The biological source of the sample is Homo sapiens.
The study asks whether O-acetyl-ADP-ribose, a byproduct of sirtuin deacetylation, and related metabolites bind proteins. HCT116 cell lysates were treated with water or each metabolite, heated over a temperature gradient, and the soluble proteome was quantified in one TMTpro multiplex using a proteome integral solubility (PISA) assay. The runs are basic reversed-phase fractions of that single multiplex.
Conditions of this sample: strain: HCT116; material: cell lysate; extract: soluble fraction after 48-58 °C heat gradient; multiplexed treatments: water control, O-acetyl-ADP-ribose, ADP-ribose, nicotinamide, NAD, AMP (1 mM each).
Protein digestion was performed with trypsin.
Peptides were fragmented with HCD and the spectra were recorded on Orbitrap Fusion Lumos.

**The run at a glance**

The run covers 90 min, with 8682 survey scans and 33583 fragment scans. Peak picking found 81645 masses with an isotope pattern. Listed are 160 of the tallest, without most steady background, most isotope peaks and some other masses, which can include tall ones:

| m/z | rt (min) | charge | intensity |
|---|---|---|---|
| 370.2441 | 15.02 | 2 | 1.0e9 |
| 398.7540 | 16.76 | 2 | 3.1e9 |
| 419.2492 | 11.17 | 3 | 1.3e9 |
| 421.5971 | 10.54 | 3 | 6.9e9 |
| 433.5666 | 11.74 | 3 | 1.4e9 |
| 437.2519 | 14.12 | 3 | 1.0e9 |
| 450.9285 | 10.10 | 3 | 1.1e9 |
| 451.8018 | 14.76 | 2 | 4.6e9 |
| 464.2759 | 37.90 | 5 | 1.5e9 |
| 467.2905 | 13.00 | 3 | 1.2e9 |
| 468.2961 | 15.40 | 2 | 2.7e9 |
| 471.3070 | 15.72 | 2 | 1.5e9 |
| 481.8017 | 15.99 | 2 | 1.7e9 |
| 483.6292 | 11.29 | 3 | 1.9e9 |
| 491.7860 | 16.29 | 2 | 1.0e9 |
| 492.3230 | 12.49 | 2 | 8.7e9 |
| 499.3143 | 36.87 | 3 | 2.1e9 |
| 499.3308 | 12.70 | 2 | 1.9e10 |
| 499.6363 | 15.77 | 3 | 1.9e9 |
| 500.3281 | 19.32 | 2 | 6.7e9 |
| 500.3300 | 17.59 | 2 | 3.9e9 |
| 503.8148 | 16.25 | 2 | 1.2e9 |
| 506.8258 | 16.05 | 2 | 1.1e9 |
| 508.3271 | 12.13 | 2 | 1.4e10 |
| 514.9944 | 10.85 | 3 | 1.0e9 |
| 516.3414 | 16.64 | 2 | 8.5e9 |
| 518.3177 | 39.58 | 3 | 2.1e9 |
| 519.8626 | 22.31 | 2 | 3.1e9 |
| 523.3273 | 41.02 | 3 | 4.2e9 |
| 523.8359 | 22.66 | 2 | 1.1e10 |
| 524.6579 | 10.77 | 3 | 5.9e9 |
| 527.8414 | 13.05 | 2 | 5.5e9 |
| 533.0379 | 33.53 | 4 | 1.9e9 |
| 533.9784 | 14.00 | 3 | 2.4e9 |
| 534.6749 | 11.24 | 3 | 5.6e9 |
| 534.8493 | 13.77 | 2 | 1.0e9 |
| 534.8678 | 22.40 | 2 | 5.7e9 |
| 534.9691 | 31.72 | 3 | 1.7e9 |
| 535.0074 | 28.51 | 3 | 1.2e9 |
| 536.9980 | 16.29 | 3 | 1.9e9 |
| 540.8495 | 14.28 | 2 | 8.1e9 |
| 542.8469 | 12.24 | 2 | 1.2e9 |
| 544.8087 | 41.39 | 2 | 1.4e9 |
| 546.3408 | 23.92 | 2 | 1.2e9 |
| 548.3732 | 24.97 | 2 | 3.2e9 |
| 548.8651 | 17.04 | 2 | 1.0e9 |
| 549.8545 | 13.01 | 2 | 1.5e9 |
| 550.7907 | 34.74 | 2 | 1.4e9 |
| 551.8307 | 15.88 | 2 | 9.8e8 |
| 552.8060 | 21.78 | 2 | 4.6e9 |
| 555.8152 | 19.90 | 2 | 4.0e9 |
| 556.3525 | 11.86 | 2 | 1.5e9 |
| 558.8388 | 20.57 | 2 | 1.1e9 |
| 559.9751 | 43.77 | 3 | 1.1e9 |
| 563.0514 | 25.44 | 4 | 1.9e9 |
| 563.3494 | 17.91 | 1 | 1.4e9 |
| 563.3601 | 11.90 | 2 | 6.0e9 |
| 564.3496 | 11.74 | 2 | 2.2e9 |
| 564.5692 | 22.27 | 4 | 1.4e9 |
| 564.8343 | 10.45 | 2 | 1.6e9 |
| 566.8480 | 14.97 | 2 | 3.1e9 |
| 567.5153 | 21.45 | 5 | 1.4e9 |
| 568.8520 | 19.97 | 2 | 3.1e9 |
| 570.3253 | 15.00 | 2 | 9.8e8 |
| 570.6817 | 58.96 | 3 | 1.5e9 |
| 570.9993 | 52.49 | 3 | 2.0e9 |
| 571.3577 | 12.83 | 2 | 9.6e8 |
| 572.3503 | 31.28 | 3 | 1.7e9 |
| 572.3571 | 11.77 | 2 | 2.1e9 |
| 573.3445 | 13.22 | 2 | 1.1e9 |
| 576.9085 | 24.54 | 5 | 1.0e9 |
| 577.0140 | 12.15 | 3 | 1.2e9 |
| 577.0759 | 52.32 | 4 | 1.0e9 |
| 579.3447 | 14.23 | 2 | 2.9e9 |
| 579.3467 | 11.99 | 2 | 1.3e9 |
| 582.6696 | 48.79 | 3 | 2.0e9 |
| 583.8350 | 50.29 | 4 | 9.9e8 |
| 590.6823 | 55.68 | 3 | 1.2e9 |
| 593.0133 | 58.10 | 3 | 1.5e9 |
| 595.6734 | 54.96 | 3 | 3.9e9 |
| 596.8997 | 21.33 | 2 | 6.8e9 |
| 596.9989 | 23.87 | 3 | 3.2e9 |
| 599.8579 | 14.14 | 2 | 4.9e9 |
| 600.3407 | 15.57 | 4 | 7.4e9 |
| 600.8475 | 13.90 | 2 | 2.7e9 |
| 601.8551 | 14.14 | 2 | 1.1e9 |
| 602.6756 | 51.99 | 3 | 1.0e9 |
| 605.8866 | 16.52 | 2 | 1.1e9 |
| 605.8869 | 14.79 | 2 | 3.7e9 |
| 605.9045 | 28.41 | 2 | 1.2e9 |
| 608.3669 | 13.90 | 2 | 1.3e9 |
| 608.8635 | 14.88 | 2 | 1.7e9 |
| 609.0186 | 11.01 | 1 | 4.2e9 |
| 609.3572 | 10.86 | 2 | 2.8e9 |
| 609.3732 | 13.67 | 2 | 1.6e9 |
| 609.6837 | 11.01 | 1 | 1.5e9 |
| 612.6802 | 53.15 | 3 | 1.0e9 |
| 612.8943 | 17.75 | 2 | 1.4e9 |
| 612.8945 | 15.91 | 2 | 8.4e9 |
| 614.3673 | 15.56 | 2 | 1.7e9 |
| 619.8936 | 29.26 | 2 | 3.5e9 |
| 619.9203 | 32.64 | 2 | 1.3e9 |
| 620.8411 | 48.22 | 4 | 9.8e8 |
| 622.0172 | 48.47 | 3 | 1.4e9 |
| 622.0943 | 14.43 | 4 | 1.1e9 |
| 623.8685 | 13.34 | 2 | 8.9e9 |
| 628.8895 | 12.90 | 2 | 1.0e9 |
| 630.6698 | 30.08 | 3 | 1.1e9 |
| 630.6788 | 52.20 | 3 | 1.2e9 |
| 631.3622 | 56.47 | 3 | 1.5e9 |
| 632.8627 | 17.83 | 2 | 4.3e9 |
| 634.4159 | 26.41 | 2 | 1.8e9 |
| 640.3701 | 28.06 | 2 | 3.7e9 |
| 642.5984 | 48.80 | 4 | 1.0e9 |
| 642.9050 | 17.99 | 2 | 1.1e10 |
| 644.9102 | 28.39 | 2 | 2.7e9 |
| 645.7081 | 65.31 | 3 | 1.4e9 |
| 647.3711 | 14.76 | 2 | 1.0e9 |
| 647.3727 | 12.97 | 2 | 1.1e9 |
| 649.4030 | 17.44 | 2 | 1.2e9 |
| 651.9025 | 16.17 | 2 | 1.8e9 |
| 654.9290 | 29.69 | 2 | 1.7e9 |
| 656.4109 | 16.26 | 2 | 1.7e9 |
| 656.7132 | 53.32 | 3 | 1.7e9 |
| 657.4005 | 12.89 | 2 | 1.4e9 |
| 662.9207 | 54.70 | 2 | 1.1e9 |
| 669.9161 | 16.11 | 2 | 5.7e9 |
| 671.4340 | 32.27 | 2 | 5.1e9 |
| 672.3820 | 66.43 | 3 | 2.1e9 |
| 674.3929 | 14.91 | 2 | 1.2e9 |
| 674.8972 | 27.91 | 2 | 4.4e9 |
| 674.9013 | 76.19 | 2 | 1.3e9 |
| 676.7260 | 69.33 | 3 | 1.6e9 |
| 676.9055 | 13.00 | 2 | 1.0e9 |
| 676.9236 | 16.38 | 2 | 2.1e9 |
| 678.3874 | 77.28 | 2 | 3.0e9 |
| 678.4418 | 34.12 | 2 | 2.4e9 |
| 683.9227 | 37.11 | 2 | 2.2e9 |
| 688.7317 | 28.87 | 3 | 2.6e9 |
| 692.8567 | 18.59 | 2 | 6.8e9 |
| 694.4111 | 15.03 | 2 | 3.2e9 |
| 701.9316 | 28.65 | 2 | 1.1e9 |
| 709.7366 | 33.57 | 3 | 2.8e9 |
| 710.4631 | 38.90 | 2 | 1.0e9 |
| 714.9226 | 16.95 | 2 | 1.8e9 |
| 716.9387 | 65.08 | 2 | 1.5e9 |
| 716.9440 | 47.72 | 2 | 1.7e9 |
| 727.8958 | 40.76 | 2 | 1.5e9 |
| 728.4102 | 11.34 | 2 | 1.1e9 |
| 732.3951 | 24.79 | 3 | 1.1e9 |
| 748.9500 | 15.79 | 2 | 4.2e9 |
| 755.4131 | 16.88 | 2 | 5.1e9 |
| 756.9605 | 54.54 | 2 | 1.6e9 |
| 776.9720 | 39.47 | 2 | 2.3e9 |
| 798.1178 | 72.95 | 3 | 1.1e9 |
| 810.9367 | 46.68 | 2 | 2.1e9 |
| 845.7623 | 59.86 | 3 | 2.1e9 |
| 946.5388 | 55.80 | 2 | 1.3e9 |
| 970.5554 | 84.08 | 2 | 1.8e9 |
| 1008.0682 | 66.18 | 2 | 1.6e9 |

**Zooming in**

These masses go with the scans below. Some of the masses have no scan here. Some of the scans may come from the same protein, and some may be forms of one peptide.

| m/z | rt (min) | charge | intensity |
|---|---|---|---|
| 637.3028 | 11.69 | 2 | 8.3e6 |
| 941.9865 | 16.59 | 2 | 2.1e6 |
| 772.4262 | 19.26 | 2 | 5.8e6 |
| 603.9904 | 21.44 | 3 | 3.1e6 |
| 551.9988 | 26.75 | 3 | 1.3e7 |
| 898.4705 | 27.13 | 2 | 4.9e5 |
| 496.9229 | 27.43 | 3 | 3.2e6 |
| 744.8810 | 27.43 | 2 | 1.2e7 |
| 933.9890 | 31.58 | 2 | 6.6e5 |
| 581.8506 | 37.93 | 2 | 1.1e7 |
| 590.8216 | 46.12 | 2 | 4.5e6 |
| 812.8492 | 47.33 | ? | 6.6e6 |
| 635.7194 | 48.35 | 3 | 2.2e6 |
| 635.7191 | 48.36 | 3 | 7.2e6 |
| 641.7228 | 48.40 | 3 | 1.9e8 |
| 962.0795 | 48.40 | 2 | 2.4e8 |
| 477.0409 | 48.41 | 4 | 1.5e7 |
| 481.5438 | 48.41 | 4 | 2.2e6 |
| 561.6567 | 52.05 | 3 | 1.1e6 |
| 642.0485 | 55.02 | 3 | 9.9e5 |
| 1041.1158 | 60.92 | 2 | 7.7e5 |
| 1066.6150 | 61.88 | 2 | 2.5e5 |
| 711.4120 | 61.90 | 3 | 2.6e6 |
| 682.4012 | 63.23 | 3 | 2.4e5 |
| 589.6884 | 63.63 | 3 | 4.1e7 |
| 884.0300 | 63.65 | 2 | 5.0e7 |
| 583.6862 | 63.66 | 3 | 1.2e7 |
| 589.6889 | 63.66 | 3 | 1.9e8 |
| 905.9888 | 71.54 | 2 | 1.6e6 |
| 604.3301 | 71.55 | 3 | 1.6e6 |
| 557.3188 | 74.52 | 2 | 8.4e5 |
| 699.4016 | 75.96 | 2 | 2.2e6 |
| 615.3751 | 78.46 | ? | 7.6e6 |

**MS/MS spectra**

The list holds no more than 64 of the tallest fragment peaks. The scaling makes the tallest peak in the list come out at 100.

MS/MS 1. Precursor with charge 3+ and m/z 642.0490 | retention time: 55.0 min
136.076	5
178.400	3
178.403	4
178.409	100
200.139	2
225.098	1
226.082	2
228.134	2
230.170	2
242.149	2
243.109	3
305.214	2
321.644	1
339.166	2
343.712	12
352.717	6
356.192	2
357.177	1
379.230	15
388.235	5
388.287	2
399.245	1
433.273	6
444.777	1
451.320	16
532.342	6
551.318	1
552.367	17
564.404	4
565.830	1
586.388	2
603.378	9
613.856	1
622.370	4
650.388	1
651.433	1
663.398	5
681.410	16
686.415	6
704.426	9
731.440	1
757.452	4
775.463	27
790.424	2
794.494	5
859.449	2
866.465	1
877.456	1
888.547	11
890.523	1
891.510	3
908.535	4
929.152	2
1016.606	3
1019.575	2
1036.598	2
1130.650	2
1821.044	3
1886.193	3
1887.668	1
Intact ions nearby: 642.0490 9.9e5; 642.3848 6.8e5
Best match: [+304.2071]-QVATALQNLQ[+0.9840]TK[+304.2071]
Match confidence: 99%
Alternatives: none in contention
Protein: Vinculin (VCL, P18206)
Assignments: b5 at 775.46; y2 at 552.37; y1 at 451.32; y3 at 681.41; b6 at 888.55; b3 at 603.38; b4 at 704.43; b2 at 532.34; b1 at 433.27; b4-H2O at 686.42; y3-H2O at 663.40; y4 at 794.49; b5-H2O at 757.45; y5 at 908.54; internal QN at 243.11; b7 at 1016.61; y5-NH3 at 891.51; y6-NH3 at 1019.58; b8 at 1130.65; internal LQN at 356.19; internal NL-CO at 200.14; internal LQ at 242.15; whole tag at 305.21; internal NL at 228.13; y6 at 1036.60; internal NLQ[+0.9840] at 357.18; y5-H2O at 890.52

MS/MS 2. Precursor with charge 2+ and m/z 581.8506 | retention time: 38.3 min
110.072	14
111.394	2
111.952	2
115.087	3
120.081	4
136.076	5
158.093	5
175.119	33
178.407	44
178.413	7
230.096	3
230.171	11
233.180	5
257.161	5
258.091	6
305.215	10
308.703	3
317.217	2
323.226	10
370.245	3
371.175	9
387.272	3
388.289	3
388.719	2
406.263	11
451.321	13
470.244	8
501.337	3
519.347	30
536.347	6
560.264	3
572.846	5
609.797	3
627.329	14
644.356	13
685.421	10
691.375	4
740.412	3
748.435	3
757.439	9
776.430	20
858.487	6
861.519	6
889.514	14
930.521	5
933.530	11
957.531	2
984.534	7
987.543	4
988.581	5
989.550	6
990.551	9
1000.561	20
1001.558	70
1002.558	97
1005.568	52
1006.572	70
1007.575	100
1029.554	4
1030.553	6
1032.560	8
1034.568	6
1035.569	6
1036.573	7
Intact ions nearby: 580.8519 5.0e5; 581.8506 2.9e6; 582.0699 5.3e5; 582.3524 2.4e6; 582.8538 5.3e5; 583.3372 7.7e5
Best match: [+304.2071]-TLPC[+57.0215]LVR
Match confidence: 95%
Alternatives: none in contention
Protein: Armadillo repeat-containing protein 8 (ARMC8, Q8IUR7)
Assignments: y1 at 175.12; b2 at 519.35; b4 at 776.43; b5 at 889.51; y5-NH3 at 627.33; y5 at 644.36; b1 at 406.26; whole tag at 305.22; internal LPC[+57.0215] at 371.18; y6 at 757.44; internal PC[+57.0215]LV at 470.24; a5 at 861.52; precursor-H2O^2 at 572.85; b6 at 988.58; y1-NH3 at 158.09; y2-NH3 at 257.16; b2-H2O at 501.34; y3 at 387.27; y6-NH3 at 740.41; y3-NH3 at 370.25; a4 at 748.44

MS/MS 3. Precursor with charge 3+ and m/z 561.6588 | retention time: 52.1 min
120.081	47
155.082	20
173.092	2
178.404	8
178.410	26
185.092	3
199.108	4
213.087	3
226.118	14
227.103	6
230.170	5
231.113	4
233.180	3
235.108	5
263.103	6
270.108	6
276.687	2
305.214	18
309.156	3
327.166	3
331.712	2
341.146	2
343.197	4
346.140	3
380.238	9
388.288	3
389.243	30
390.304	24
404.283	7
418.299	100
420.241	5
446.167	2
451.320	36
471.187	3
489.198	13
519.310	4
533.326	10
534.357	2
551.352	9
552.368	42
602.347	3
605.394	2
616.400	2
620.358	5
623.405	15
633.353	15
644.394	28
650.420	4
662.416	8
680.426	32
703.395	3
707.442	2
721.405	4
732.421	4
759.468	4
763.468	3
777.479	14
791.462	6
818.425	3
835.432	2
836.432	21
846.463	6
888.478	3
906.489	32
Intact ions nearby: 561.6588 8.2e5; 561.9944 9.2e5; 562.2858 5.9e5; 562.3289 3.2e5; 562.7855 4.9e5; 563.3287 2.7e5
Best match: [+304.2071]-IPEFDPGATK[+304.2071]
Match confidence: 99%
Alternatives: none in contention
Protein: REST corepressor 3 (RCOR3, Q9P2K3)
Assignments: b1 at 418.30; imm. F at 120.08; y2 at 552.37; y1 at 451.32; b5 at 906.49; y4 at 680.43; y5^2 at 389.24; b3 at 644.39; a1 at 390.30; internal PG at 155.08; whole tag at 305.21; y3 at 623.41; internal PGA at 226.12; y5 at 777.48; internal PEFD at 489.20; y5-H2O^2 at 380.24; y4-H2O at 662.42; internal PE at 227.10; internal FD at 263.10; b4 at 791.46; internal DPG at 270.11; internal FD-CO at 235.11; y5-H2O at 759.47; internal PE-CO at 199.11; b5-H2O at 888.48; internal DP at 213.09; internal DP-CO at 185.09; internal PGAT at 327.17; a4 at 763.47; y4-H2O^2 at 331.71; y3-H2O at 605.39; y2-H2O at 534.36; a3 at 616.40; y2^2 at 276.69; internal DPGA at 341.15; internal AT at 173.09

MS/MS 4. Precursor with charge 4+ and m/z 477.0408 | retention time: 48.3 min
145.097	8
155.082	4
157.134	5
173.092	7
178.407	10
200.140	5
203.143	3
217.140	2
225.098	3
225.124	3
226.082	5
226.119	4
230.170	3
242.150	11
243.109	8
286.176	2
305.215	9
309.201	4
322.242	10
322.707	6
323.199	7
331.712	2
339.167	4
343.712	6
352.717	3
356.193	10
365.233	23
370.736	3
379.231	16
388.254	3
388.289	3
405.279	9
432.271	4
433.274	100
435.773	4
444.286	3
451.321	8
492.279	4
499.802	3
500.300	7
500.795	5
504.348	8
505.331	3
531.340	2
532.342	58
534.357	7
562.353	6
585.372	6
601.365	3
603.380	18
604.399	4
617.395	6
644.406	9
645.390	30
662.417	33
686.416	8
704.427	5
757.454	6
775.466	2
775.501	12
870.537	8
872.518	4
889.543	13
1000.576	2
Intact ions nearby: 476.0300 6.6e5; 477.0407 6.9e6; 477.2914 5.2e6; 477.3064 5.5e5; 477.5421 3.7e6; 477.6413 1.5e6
Compared with scan 1, this peptide measures about 18.99 Da lighter. Shared peaks include that scan's b1, b2, b3, b4, b5 and y1. Moved by the same mass: scan 1's y3 to 662.42, y4 to 775.50, y5 to 889.54.
Best match: [+304.2071]-QVATALQNLQT[-18.0106]K[+304.2071]
Match confidence: 90%
Alternatives: none in contention
Protein: Vinculin (VCL, P18206)
Assignments: b1 at 433.27; b2 at 532.34; y3 at 662.42; y3-NH3 at 645.39; b3 at 603.38; y5 at 889.54; y4 at 775.50; internal LQ at 242.15; internal LQN at 356.19; y3-H2O at 644.41; whole tag at 305.22; a1 at 405.28; a2 at 504.35; internal QN at 243.11; y1 at 451.32; internal AT-CO at 145.10; b4-H2O at 686.42; b6-H2O at 870.54; y3-NH3^2 at 323.20; y6-H2O^2 at 500.30; internal AT at 173.09; y2 at 534.36; b5-H2O at 757.45; b3-H2O at 585.37; y3-H2O^2 at 322.71; y6-NH3^2 at 500.80; b4 at 704.43; internal AT-H2O at 155.08; y5-NH3 at 872.52; y8^2 at 601.37; y4^2 at 388.25; y6-NH3 at 1000.58; y3^2 at 331.71; internal TAL at 286.18; b5 at 775.47

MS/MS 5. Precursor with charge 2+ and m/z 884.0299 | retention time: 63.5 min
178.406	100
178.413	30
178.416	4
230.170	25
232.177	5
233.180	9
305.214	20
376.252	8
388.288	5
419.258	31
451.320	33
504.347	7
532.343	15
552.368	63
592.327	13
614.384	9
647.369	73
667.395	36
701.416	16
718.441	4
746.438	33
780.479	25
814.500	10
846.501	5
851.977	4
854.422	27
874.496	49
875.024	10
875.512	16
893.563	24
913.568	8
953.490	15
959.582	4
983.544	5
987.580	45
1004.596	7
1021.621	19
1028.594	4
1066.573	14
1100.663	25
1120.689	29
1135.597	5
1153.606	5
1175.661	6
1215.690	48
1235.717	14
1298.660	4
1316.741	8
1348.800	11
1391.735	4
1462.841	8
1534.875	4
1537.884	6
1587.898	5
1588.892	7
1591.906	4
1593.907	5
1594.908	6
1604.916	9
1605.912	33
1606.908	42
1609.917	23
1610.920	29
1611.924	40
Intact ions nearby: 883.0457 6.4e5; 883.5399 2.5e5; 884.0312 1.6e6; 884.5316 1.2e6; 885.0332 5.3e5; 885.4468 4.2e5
Best match: [+304.2071]-NLDVQLLDTK[+304.2071]
Match confidence: 99%
Alternatives: none in contention
Protein: Nucleoprotein TPR (TPR, P12270)
Assignments: b3 at 647.37; y2 at 552.37; b5 at 874.50; b8 at 1215.69; b6 at 987.58; y3 at 667.40; y1 at 451.32; b4 at 746.44; b1 at 419.26; y7 at 1120.69; y4 at 780.48; b7 at 1100.66; y5 at 893.56; whole tag at 305.21; y6 at 1021.62; precursor-NH3^2 at 875.51; b2 at 532.34; y8 at 1235.72; y9 at 1348.80; precursor-H2O^2 at 875.02; b9 at 1316.74; y6-NH3 at 1004.60; a2 at 504.35; a5 at 846.50; a6 at 959.58; a4 at 718.44
Probable second peptide in the scan: [+304.2071]-ATDFDVLSYK[+304.2071] (2+, m/z 883.99): b3 at 592.33; y2 at 614.38; y3 at 701.42; y4 at 814.50; b5 at 854.42; y5 at 913.57; b6 at 953.49; y6 at 1028.59; b7 at 1066.57; b8 at 1153.61; y7 at 1175.66; y9 at 1391.74

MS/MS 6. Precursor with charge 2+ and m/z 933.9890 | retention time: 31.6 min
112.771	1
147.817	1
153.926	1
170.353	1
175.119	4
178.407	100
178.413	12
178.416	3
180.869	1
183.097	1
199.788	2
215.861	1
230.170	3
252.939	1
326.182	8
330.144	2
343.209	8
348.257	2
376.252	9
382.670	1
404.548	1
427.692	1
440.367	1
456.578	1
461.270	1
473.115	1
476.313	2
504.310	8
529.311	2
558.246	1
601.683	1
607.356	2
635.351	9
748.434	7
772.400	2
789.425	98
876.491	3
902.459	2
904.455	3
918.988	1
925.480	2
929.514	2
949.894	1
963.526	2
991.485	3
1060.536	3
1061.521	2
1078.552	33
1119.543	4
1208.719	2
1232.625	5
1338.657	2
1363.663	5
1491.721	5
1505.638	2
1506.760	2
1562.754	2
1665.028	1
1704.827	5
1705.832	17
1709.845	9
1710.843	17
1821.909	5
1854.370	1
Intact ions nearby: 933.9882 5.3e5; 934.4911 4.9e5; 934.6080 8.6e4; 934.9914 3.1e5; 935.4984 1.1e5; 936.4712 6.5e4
Best match: [+304.2071]-AQMLQSDPYSVPAR
Match confidence: 99%
Alternatives: none in contention
Protein: Vinculin (VCL, P18206)
Assignments: y7 at 789.43; b7 at 1078.55; b1 at 376.25; b3 at 635.35; y3 at 343.21; y3-NH3 at 326.18; b2 at 504.31; b4 at 748.43; y11 at 1232.63; y12 at 1363.66; y13 at 1491.72; y1 at 175.12; y10 at 1119.54; y9 at 991.49; y8 at 904.46; b5 at 876.49; b7-H2O at 1060.54; b6 at 963.53; precursor-NH3^2 at 925.48; b7-NH3 at 1061.52; b11-H2O at 1506.76; y7-NH3 at 772.40; y5 at 529.31; a2 at 476.31; a1 at 348.26; a3 at 607.36; b9 at 1338.66

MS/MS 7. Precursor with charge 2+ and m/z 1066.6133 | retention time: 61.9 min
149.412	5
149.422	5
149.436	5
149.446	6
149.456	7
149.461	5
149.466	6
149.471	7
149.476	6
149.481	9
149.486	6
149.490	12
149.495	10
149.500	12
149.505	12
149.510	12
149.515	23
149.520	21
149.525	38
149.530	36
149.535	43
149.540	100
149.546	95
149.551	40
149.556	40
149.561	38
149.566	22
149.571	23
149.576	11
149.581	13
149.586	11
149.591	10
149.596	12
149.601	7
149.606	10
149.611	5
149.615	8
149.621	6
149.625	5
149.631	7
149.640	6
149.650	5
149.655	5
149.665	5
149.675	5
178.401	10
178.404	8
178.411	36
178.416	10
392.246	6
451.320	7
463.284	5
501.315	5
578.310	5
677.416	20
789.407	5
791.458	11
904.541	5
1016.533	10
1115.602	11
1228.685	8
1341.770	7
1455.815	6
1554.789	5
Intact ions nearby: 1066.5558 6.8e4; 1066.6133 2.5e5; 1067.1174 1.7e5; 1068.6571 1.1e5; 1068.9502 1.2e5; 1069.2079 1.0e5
Best match: [+304.2071]-SAGGPDNLVLLNPEK[+304.2071]
Match confidence: 90%
Alternatives: none in contention
Protein: Alpha-adducin (ADD1, P35611)
Assignments: y3 at 677.42; y4 at 791.46; b9 at 1115.60; b8 at 1016.53; b10 at 1228.69; b11 at 1341.77; y1 at 451.32; b12 at 1455.82; b1 at 392.25; b6 at 789.41; b2 at 463.28; y5 at 904.54

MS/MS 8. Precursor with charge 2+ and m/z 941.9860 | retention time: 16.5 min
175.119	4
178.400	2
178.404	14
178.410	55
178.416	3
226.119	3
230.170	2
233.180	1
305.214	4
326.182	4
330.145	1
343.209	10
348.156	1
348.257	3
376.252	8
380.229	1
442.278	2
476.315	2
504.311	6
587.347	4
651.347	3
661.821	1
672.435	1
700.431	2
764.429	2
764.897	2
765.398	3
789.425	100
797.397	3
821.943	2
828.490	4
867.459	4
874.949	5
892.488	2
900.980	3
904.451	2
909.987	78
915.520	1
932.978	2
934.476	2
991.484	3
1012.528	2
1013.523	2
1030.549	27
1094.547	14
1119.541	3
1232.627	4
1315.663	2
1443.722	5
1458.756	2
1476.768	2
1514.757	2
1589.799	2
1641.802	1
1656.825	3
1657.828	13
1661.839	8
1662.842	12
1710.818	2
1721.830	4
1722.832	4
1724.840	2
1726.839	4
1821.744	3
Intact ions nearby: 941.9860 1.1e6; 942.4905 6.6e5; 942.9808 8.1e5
Against scan 6, the neutral mass is about 15.99 Da heavier. The peaks in common include scan 6's b2, y1, y3, y7, y8, y9, y10 and y11. Shifted by that mass: scan 6's b3 to 651.35, b4 to 764.43, b5 to 892.49, b7 to 1094.55.
Best match: [+304.2071]-AQM[+15.9949]LQSDPYSVPAR
Match confidence: 99%
Alternatives: none in contention
Protein: Vinculin (VCL, P18206)
Assignments: y7 at 789.43; precursor-CH4SO^2 at 909.99; b7-CH4SO at 1030.55; b7 at 1094.55; y3 at 343.21; b1 at 376.25; b2 at 504.31; y13-CH4SO at 1443.72; b3-CH4SO at 587.35; y3-NH3 at 326.18; b5-CH4SO at 828.49; y1 at 175.12; whole tag at 305.21; y11 at 1232.63; b3 at 651.35; y10 at 1119.54; y9 at 991.48; a1 at 348.26; b5 at 892.49; y12-CH4SO at 1315.66; b4-CH4SO at 700.43; y8 at 904.45; y4 at 442.28; b4 at 764.43; precursor-H2O^2 at 932.98; b11-CH4SO at 1476.77; a2 at 476.32; b6-CH4SO at 915.52; internal PYS at 348.16; internal PYS-H2O at 330.15

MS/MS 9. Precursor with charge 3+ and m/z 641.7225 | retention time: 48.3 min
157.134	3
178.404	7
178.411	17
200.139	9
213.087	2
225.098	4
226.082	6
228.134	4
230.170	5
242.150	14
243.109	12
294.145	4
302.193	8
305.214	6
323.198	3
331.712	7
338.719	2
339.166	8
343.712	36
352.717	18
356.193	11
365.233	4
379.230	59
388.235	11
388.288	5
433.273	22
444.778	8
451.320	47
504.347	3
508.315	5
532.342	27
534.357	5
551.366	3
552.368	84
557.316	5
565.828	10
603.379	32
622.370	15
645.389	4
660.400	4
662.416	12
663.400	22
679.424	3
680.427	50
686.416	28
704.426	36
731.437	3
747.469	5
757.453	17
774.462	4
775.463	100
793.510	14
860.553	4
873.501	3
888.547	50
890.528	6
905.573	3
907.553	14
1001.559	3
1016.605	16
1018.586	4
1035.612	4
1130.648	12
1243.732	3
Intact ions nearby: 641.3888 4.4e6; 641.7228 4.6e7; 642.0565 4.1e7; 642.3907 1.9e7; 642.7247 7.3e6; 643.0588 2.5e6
Relative to scan 1, this peptide measures about 0.98 Da lighter. The peaks in common include that scan's b3, b4, b5, b6, b7, b8, y1 and y2. Moved by the same mass: that scan's y3 to 680.43, y4 to 793.51, y5 to 907.55, y6 to 1035.61.
Best match: [+304.2071]-QVATALQNLQTK[+304.2071]
Match confidence: 99%
Alternatives: none in contention
Protein: Vinculin (VCL, P18206)
Assignments: b5 at 775.46; y2 at 552.37; y3 at 680.43; b6 at 888.55; y1 at 451.32; b4 at 704.43; b3 at 603.38; b4-H2O at 686.42; b2 at 532.34; b1 at 433.27; y3-NH3 at 663.40; b5-H2O at 757.45; b7 at 1016.61; y5 at 907.55; internal LQ at 242.15; y4 at 793.51; y3-H2O at 662.42; internal QN at 243.11; b8 at 1130.65; internal LQN at 356.19; internal NL-CO at 200.14; y3-H2O^2 at 331.71; y5-NH3 at 890.53; whole tag at 305.21; y2-H2O at 534.36; a5 at 747.47; y6-NH3 at 1018.59; a6 at 860.55; y6 at 1035.61; internal NL at 228.13; b9 at 1243.73; a2 at 504.35

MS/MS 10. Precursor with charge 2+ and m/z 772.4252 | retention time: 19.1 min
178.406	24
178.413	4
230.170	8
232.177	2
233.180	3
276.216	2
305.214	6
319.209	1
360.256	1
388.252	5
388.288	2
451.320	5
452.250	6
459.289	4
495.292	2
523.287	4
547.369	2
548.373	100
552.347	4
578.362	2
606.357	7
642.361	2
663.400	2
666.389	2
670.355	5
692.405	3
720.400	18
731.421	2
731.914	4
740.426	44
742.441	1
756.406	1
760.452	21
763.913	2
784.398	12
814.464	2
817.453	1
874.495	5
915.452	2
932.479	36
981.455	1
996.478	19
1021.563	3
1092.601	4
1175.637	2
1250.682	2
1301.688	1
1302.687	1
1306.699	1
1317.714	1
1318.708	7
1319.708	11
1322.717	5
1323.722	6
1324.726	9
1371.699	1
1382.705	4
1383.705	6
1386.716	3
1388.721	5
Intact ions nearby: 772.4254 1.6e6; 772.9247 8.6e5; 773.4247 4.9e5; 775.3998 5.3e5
Best match: [+304.2071]-M[+15.9949]AFNPDPK[+304.2071]
Match confidence: 99%
Alternatives: none in contention
Protein: Carnitine O-palmitoyltransferase 2, mitochondrial (CPT2, P23786)
Assignments: y2 at 548.37; precursor-CH4SO^2 at 740.43; b6-CH4SO at 932.48; y4 at 760.45; b6 at 996.48; b4-CH4SO at 720.40; b4 at 784.40; b3-CH4SO at 606.36; whole tag at 305.21; b1 at 452.25; y5 at 874.50; y1 at 451.32; b3 at 670.36; b2 at 523.29; b2-CH4SO at 459.29; y7 at 1092.60; y6 at 1021.56; y3 at 663.40; precursor-NH3^2 at 763.91; a3 at 642.36; a2 at 495.29; b5-CH4SO at 817.45; a4 at 756.41; y4-H2O at 742.44

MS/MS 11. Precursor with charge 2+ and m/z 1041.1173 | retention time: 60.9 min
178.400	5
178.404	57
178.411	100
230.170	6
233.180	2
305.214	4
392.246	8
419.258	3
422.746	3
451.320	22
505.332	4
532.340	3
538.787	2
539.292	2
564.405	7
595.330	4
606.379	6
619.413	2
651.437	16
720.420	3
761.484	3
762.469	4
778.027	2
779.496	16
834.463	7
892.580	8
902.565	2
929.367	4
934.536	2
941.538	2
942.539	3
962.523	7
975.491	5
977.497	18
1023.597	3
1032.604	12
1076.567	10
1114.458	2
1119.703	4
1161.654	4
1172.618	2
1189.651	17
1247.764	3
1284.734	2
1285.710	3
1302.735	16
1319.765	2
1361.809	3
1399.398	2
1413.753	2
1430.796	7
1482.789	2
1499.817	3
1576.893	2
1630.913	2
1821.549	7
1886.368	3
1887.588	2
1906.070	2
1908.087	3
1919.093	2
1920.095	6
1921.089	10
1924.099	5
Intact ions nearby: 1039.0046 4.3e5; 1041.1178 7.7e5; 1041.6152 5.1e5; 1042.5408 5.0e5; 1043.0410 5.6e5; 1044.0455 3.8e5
Best match: [+304.2071]-SLTNNQNLIQSLK[+304.2071]
Match confidence: 99%
Alternatives: none in contention
Protein: Nucleoprotein TPR (TPR, P12270)
Assignments: y1 at 451.32; b8 at 1189.65; y3 at 651.44; y4 at 779.50; b9 at 1302.74; precursor-NH3^2 at 1032.60; b7 at 1076.57; b1 at 392.25; y5 at 892.58; b6 at 962.52; y2 at 564.41; b10 at 1430.80; b5 at 834.46; b3 at 606.38; b2 at 505.33; y7 at 1119.70; a8 at 1161.65; y4-NH3 at 762.47; whole tag at 305.21; b4 at 720.42; b11-H2O at 1499.82; y8 at 1247.76; y4-H2O at 761.48; b9-NH3 at 1285.71; y9 at 1361.81; y11 at 1576.89; b12 at 1630.91; b9-H2O at 1284.73; b8-NH3 at 1172.62

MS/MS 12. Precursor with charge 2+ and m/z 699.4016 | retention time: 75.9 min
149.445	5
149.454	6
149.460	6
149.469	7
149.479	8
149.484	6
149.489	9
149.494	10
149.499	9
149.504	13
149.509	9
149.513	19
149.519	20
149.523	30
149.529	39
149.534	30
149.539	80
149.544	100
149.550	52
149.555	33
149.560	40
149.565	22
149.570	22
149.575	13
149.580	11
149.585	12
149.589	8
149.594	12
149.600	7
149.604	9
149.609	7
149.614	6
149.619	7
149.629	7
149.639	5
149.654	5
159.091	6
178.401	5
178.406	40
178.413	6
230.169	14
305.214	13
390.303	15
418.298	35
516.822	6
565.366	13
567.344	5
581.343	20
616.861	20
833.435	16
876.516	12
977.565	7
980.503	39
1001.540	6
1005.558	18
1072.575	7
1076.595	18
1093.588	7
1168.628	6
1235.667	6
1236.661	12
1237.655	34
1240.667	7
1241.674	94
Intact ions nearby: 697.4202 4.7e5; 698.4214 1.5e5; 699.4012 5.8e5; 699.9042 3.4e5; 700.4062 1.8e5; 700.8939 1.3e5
Best match: no confident match

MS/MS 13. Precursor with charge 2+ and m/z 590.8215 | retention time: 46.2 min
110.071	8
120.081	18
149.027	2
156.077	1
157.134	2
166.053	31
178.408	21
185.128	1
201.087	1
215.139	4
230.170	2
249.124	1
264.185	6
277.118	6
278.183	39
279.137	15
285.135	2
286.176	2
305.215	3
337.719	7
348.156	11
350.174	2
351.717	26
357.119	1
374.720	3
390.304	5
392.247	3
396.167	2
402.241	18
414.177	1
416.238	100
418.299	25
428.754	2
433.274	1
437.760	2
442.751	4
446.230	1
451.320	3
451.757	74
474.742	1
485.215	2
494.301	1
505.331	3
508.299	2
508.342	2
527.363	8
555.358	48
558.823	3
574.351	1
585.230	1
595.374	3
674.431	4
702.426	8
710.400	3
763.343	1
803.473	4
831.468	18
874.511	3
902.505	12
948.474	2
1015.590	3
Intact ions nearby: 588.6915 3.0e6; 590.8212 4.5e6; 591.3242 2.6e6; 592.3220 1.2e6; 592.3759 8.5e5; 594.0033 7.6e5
Best match: [+304.2071]-LHFEALM[+15.9949]
Match confidence: 99%
Alternatives: none in contention
Protein: Deoxyguanosine kinase, mitochondrial (DGUOK, Q16854)
Assignments: b4^2 at 416.24; b5^2 at 451.76; b2 at 555.36; y1 at 166.05; b1 at 418.30; b4 at 831.47; imm. F at 120.08; y2 at 279.14; b5 at 902.51; internal FEA at 348.16; b3 at 702.43; a2 at 527.36; imm. H at 110.07; internal FE at 277.12; a1 at 390.30; y2-CH4SO at 215.14; b5-H2O^2 at 442.75; a4 at 803.47; a3 at 674.43; precursor-CH4SO^2 at 558.82; whole tag at 305.22; a5 at 874.51; b6 at 1015.59; internal HF at 285.14; b6^2 at 508.30; y3 at 350.17; internal HFEA at 485.22; internal HFE-H2O at 396.17; internal AL-CO at 157.13; y3-CH4SO at 286.18; internal HFE at 414.18; internal FE-CO at 249.12; internal EA at 201.09; y6 at 763.34; internal AL at 185.13

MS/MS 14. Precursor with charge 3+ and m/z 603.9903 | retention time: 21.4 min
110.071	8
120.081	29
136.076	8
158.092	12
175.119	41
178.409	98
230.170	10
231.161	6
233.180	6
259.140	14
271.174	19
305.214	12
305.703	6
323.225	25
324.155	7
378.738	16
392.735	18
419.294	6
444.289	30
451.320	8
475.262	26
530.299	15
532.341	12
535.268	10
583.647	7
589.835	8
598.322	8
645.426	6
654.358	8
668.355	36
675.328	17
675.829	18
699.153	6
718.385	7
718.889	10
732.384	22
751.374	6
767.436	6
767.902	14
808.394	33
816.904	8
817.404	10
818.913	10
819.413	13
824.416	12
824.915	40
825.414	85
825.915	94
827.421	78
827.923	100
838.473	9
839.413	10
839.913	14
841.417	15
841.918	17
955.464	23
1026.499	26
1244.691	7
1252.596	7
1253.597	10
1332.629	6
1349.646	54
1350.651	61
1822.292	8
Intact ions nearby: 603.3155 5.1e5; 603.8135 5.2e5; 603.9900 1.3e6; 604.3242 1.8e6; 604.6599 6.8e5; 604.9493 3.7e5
Best match: [+304.2071]-RPPEAFGFEQATR
Match confidence: 99%
Alternatives: none in contention
Protein: Lysine-specific demethylase 5C (KDM5C, P41229)
Assignments: y12+i at 1350.65; y12 at 1349.65; y1 at 175.12; b9^2 at 668.36; y7 at 808.39; imm. F at 120.08; y4 at 475.26; y9 at 1026.50; y8 at 955.46; b10^2 at 732.38; b2-NH3^2 at 271.17; b4^2 at 392.74; y12^2+i at 675.83; y12^2 at 675.33; b7^2 at 530.30; b11^2 at 767.90; y2-NH3 at 259.14; y1-NH3 at 158.09; whole tag at 305.21; y11+i at 1253.60; b5-NH3 at 838.47; internal PPE at 324.16; y11 at 1252.60; y6 at 751.37; b1^2 at 231.16; b4-NH3 at 767.44; y12-NH3 at 1332.63

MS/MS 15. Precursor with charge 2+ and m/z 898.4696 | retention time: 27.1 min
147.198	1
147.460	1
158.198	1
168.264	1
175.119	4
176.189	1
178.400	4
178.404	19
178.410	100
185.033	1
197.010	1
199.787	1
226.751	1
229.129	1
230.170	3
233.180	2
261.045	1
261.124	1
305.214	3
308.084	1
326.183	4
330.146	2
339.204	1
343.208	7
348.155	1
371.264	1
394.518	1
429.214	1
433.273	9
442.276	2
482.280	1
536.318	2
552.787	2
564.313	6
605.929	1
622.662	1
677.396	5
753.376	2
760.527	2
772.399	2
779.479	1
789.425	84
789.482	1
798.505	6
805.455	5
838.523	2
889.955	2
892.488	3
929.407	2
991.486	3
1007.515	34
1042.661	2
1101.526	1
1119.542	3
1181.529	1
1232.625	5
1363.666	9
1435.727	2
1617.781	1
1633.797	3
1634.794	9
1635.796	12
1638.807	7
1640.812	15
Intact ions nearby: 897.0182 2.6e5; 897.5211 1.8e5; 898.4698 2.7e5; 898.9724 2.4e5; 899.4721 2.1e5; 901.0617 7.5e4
Relative to scan 6, the neutral mass is about 71.04 Da lighter. The peaks in common include that scan's y1, y3, y7, y9, y10, y11 and y12. Moved by the same mass: that scan's b2 to 433.27 (b1 here), b3 to 564.31 (b2 here), b4 to 677.40 (b3 here), b5 to 805.46 (b4 here), b6 to 892.49 (b5 here).
Best match: [+304.2071]-QMLQSDPYSVPAR
Match confidence: 99%
Alternatives: none in contention
Protein: Vinculin (VCL, P18206)
Assignments: y7 at 789.43; b6 at 1007.52; y12 at 1363.67; b1 at 433.27; y3 at 343.21; b2 at 564.31; b3 at 677.40; b4 at 805.46; y11 at 1232.63; y1 at 175.12; y3-NH3 at 326.18; y10 at 1119.54; b5 at 892.49; y9 at 991.49; whole tag at 305.21; precursor-NH3^2 at 889.96; a2 at 536.32; b10-H2O at 1435.73; y7-NH3 at 772.40; internal PYS-H2O at 330.15; y4 at 442.28; internal PYS at 348.16; y10-H2O at 1101.53; y2-NH3 at 229.13; internal PY at 261.12

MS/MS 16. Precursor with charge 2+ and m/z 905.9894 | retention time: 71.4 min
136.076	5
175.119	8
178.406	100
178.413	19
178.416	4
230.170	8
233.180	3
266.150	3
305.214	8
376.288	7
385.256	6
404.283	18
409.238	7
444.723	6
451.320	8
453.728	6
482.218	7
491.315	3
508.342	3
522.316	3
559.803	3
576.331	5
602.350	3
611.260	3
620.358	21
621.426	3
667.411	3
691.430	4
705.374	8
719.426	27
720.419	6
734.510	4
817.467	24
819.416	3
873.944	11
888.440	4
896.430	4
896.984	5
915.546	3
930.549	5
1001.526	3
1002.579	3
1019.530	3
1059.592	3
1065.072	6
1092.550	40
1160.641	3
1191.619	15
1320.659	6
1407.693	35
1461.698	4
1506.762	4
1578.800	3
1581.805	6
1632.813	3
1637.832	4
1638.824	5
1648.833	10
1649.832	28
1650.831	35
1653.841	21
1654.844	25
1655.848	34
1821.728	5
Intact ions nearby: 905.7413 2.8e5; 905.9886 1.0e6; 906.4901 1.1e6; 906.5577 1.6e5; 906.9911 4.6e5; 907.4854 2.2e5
Best match: [+304.2071]-VSEVPVSVVEC[+57.0215]FR
Match confidence: 99%
Alternatives: none in contention
Protein: Pre-rRNA-processing protein TSR1 homolog (TSR1, Q2NL82)
Assignments: y9 at 1092.55; y12 at 1407.69; b4 at 719.43; b3 at 620.36; b1 at 404.28; y10 at 1191.62; y1 at 175.12; whole tag at 305.21; a1 at 376.29; y3 at 482.22; y11 at 1320.66; precursor-H2O^2 at 896.98; a4 at 691.43; y7 at 896.43; b6 at 915.55; b7 at 1002.58; b3-H2O at 602.35; b2 at 491.32; y4 at 611.26

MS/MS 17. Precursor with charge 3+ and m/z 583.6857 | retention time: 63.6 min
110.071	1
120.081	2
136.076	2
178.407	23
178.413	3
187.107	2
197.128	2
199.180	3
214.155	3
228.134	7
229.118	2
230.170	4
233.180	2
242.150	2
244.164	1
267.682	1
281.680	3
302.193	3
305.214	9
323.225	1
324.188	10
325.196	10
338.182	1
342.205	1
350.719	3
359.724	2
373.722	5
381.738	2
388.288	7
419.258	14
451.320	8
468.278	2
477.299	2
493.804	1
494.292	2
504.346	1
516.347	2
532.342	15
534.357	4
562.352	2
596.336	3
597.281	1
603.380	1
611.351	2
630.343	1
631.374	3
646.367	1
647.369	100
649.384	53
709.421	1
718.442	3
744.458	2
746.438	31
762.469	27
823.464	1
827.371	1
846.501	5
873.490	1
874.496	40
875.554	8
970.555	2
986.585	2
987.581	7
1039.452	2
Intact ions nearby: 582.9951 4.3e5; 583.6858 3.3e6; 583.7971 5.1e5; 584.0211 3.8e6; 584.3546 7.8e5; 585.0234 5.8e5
Relative to scan 5, the neutral mass is about 18.01 Da lighter. Recurring here: that scan's b1, b2, b3, b4, b5, b6 and y1. Moved by the same mass: scan 5's y2 to 534.36, y3 to 649.38, y4 to 762.47, y5 to 875.55.
Best match: [+304.2071]-NLDVQLLDT[-18.0106]K[+304.2071]
Match confidence: 90%
Alternatives: none in contention
Protein: Nucleoprotein TPR (TPR, P12270)
Assignments: b3 at 647.37; y3 at 649.38; b5 at 874.50; b4 at 746.44; y4 at 762.47; b2 at 532.34; b1 at 419.26; y3^2 at 325.20; whole tag at 305.21; y1 at 451.32; y5 at 875.55; internal VQ at 228.13; b6 at 987.58; a5 at 846.50; y2 at 534.36; a4 at 718.44; y3-H2O at 631.37; internal QL-CO at 214.16; y4^2 at 381.74; b6-NH3 at 970.56; y2-H2O at 516.35; internal LD at 229.12; y4-H2O at 744.46; y6-NH3 at 986.59; internal QL at 242.15; a2 at 504.35; y2^2 at 267.68; internal LLD at 342.21; b3-NH3 at 630.34

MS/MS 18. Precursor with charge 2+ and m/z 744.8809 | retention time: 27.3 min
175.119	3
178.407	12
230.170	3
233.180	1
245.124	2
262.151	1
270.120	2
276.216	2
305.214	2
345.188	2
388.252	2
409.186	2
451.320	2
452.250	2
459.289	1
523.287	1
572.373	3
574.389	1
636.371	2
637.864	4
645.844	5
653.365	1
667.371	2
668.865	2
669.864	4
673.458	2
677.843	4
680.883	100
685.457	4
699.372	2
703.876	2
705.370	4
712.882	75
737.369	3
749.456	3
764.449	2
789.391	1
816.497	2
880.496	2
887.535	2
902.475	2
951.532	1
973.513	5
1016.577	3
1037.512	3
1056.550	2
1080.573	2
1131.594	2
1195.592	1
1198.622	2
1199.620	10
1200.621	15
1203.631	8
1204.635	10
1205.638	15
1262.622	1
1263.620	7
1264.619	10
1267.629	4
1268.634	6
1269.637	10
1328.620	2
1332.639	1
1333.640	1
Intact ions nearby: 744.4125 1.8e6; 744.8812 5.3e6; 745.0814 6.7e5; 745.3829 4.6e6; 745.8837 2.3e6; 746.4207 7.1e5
Best match: [+304.2071]-M[+15.9949]ALLMAEM[+15.9949]SR
Match confidence: 90%
Alternatives: none in contention
Protein: Vinculin (VCL, P18206)
Assignments: precursor-CH4SO^2 at 712.88; y9-CH4SO at 973.51; b4-CH4SO at 685.46; y1 at 175.12; b4 at 749.46; y9 at 1037.51; b3-CH4SO at 572.37; b7-CH4SO at 1016.58; y3-CH4SO at 345.19; b3 at 636.37; whole tag at 305.21; y8-CH4SO at 902.48; b5-CH4SO at 816.50; b1 at 452.25; y2-NH3 at 245.12; b7 at 1080.57; b6-CH4SO at 887.54; b5 at 880.50; y3 at 409.19; b2-CH4SO at 459.29; b6 at 951.53; b2 at 523.29; y2 at 262.15; y7-CH4SO at 789.39

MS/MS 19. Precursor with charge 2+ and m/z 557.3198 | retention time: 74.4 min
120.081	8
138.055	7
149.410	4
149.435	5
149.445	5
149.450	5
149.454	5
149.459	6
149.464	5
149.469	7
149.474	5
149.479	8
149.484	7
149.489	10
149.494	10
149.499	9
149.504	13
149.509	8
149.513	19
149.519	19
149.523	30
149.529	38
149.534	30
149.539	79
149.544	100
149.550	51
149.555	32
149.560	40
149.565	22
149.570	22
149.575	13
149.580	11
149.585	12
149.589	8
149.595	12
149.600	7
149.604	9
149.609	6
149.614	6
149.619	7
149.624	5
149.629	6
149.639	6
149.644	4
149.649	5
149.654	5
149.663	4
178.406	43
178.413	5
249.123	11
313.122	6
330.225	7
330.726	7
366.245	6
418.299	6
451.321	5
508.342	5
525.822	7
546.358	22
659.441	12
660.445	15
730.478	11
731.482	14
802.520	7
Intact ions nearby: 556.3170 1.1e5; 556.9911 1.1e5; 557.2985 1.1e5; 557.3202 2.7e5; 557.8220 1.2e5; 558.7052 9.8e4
Best match: [+304.2071]-LQLAAM[+15.9949]F
Match confidence: 65%
Alternatives: none in contention
Protein: Armadillo repeat-containing protein 8 (ARMC8, Q8IUR7), if the peptide is right
Assignments: b2 at 546.36; b3 at 659.44; y2-CH4SO at 249.12; b4 at 730.48; imm. F at 120.08; b1 at 418.30; y2 at 313.12

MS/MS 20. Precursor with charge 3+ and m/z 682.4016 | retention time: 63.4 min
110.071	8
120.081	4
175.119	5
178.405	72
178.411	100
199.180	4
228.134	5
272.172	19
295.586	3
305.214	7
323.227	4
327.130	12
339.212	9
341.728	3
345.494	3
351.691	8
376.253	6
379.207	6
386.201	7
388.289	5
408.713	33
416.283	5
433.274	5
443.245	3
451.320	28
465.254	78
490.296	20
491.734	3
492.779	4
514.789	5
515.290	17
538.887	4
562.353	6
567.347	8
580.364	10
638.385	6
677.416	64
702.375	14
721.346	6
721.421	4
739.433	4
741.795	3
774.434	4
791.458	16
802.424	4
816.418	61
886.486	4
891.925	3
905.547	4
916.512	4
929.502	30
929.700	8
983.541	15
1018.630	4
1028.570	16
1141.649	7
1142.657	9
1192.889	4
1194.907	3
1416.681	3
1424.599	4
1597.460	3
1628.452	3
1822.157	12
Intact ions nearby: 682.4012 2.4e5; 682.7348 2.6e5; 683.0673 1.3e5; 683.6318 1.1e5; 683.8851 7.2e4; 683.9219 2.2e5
Against scan 7, this peptide measures about 87.03 Da lighter. The peaks in common include scan 7's y1, y3 and y4. Moved by the same mass: that scan's b2 to 376.25 (b1 here), b6 to 702.38 (b5 here), b8 to 929.50 (b7 here), b9 to 1028.57 (b8 here), b10 to 1141.65 (b9 here).
Best match: [+304.2071]-AGGPDNLVLLNPEK[+304.2071]
Match confidence: 99%
Alternatives: none in contention
Protein: Alpha-adducin (ADD1, P35611)
Assignments: y3 at 677.42; b6 at 816.42; b7 at 929.50; y1 at 451.32; b3 at 490.30; y4 at 791.46; b8 at 1028.57; b5 at 702.38; internal PDN at 327.13; y2 at 580.36; b9+i at 1142.66; y3^2 at 339.21; whole tag at 305.21; b9 at 1141.65; b1 at 376.25; y2-H2O at 562.35; b2 at 433.27; y10-NH3^2 at 721.42; y4-NH3 at 774.43

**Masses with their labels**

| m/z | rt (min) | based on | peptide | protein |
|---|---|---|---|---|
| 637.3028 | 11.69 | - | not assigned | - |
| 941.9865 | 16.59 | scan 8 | [+304.2071]-AQM[+15.9949]LQSDPYSVPAR | VCL |
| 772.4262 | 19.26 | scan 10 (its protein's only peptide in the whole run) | [+304.2071]-M[+15.9949]AFNPDPK[+304.2071] | CPT2 (rests on one peptide) |
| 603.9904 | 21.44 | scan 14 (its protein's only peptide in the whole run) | [+304.2071]-RPPEAFGFEQATR | KDM5C (rests on one peptide) |
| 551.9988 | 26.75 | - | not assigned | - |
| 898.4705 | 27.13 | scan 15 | [+304.2071]-QMLQSDPYSVPAR | VCL |
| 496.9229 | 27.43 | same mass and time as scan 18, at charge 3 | [+304.2071]-M[+15.9949]ALLMAEM[+15.9949]SR | VCL |
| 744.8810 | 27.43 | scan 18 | [+304.2071]-M[+15.9949]ALLMAEM[+15.9949]SR | VCL |
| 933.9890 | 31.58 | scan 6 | [+304.2071]-AQMLQSDPYSVPAR | VCL |
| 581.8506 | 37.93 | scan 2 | [+304.2071]-TLPC[+57.0215]LVR | ARMC8 |
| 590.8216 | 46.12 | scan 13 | [+304.2071]-LHFEALM[+15.9949] | DGUOK |
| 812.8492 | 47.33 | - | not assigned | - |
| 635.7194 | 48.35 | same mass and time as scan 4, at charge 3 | [+304.2071]-QVATALQNLQT[-18.0106]K[+304.2071] | VCL |
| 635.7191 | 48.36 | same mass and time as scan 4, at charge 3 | [+304.2071]-QVATALQNLQT[-18.0106]K[+304.2071] | VCL |
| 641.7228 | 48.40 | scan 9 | [+304.2071]-QVATALQNLQTK[+304.2071] | VCL |
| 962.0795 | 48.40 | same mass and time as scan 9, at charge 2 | [+304.2071]-QVATALQNLQTK[+304.2071] | VCL |
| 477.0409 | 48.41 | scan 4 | [+304.2071]-QVATALQNLQT[-18.0106]K[+304.2071] | VCL |
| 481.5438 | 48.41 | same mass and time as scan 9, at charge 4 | [+304.2071]-QVATALQNLQTK[+304.2071] | VCL |
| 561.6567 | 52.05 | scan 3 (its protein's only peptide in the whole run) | [+304.2071]-IPEFDPGATK[+304.2071] | RCOR3 (rests on one peptide) |
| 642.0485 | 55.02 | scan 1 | [+304.2071]-QVATALQNLQ[+0.9840]TK[+304.2071] | VCL |
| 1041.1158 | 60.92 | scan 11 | [+304.2071]-SLTNNQNLIQSLK[+304.2071] | TPR |
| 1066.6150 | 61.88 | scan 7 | [+304.2071]-SAGGPDNLVLLNPEK[+304.2071] | ADD1 |
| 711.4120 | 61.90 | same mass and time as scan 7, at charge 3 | [+304.2071]-SAGGPDNLVLLNPEK[+304.2071] | ADD1 |
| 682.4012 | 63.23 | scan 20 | [+304.2071]-AGGPDNLVLLNPEK[+304.2071] | ADD1 |
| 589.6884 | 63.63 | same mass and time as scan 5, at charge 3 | [+304.2071]-NLDVQLLDTK[+304.2071] | TPR |
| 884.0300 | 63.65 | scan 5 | [+304.2071]-NLDVQLLDTK[+304.2071] | TPR |
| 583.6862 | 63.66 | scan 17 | [+304.2071]-NLDVQLLDT[-18.0106]K[+304.2071] | TPR |
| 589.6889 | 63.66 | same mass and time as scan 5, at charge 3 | [+304.2071]-NLDVQLLDTK[+304.2071] | TPR |
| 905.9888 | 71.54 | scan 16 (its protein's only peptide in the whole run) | [+304.2071]-VSEVPVSVVEC[+57.0215]FR | TSR1 (rests on one peptide) |
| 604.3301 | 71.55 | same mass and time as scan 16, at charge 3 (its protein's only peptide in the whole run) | [+304.2071]-VSEVPVSVVEC[+57.0215]FR | TSR1 (rests on one peptide) |
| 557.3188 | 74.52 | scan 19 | [+304.2071]-LQLAAM[+15.9949]F (uncertain) | ARMC8, if the peptide is right |
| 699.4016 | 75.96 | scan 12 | not assigned | - |
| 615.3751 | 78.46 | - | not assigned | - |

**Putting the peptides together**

- Scans 1, 4, 6, 8, 9, 15 and 18: 4 peptides of Vinculin (VCL, P18206). These scans cover residues 92-105, 465-476 and 994-1003 of its 1134 residues.
- Scans 5, 11 and 17: 2 peptides of Nucleoprotein TPR (TPR, P12270). These scans cover residues 868-877 and 1388-1400 of its 2363 residues.
- Scans 7 and 20: 2 peptides of Alpha-adducin (ADD1, P35611). These scans cover residues 334-348 of its 737 residues.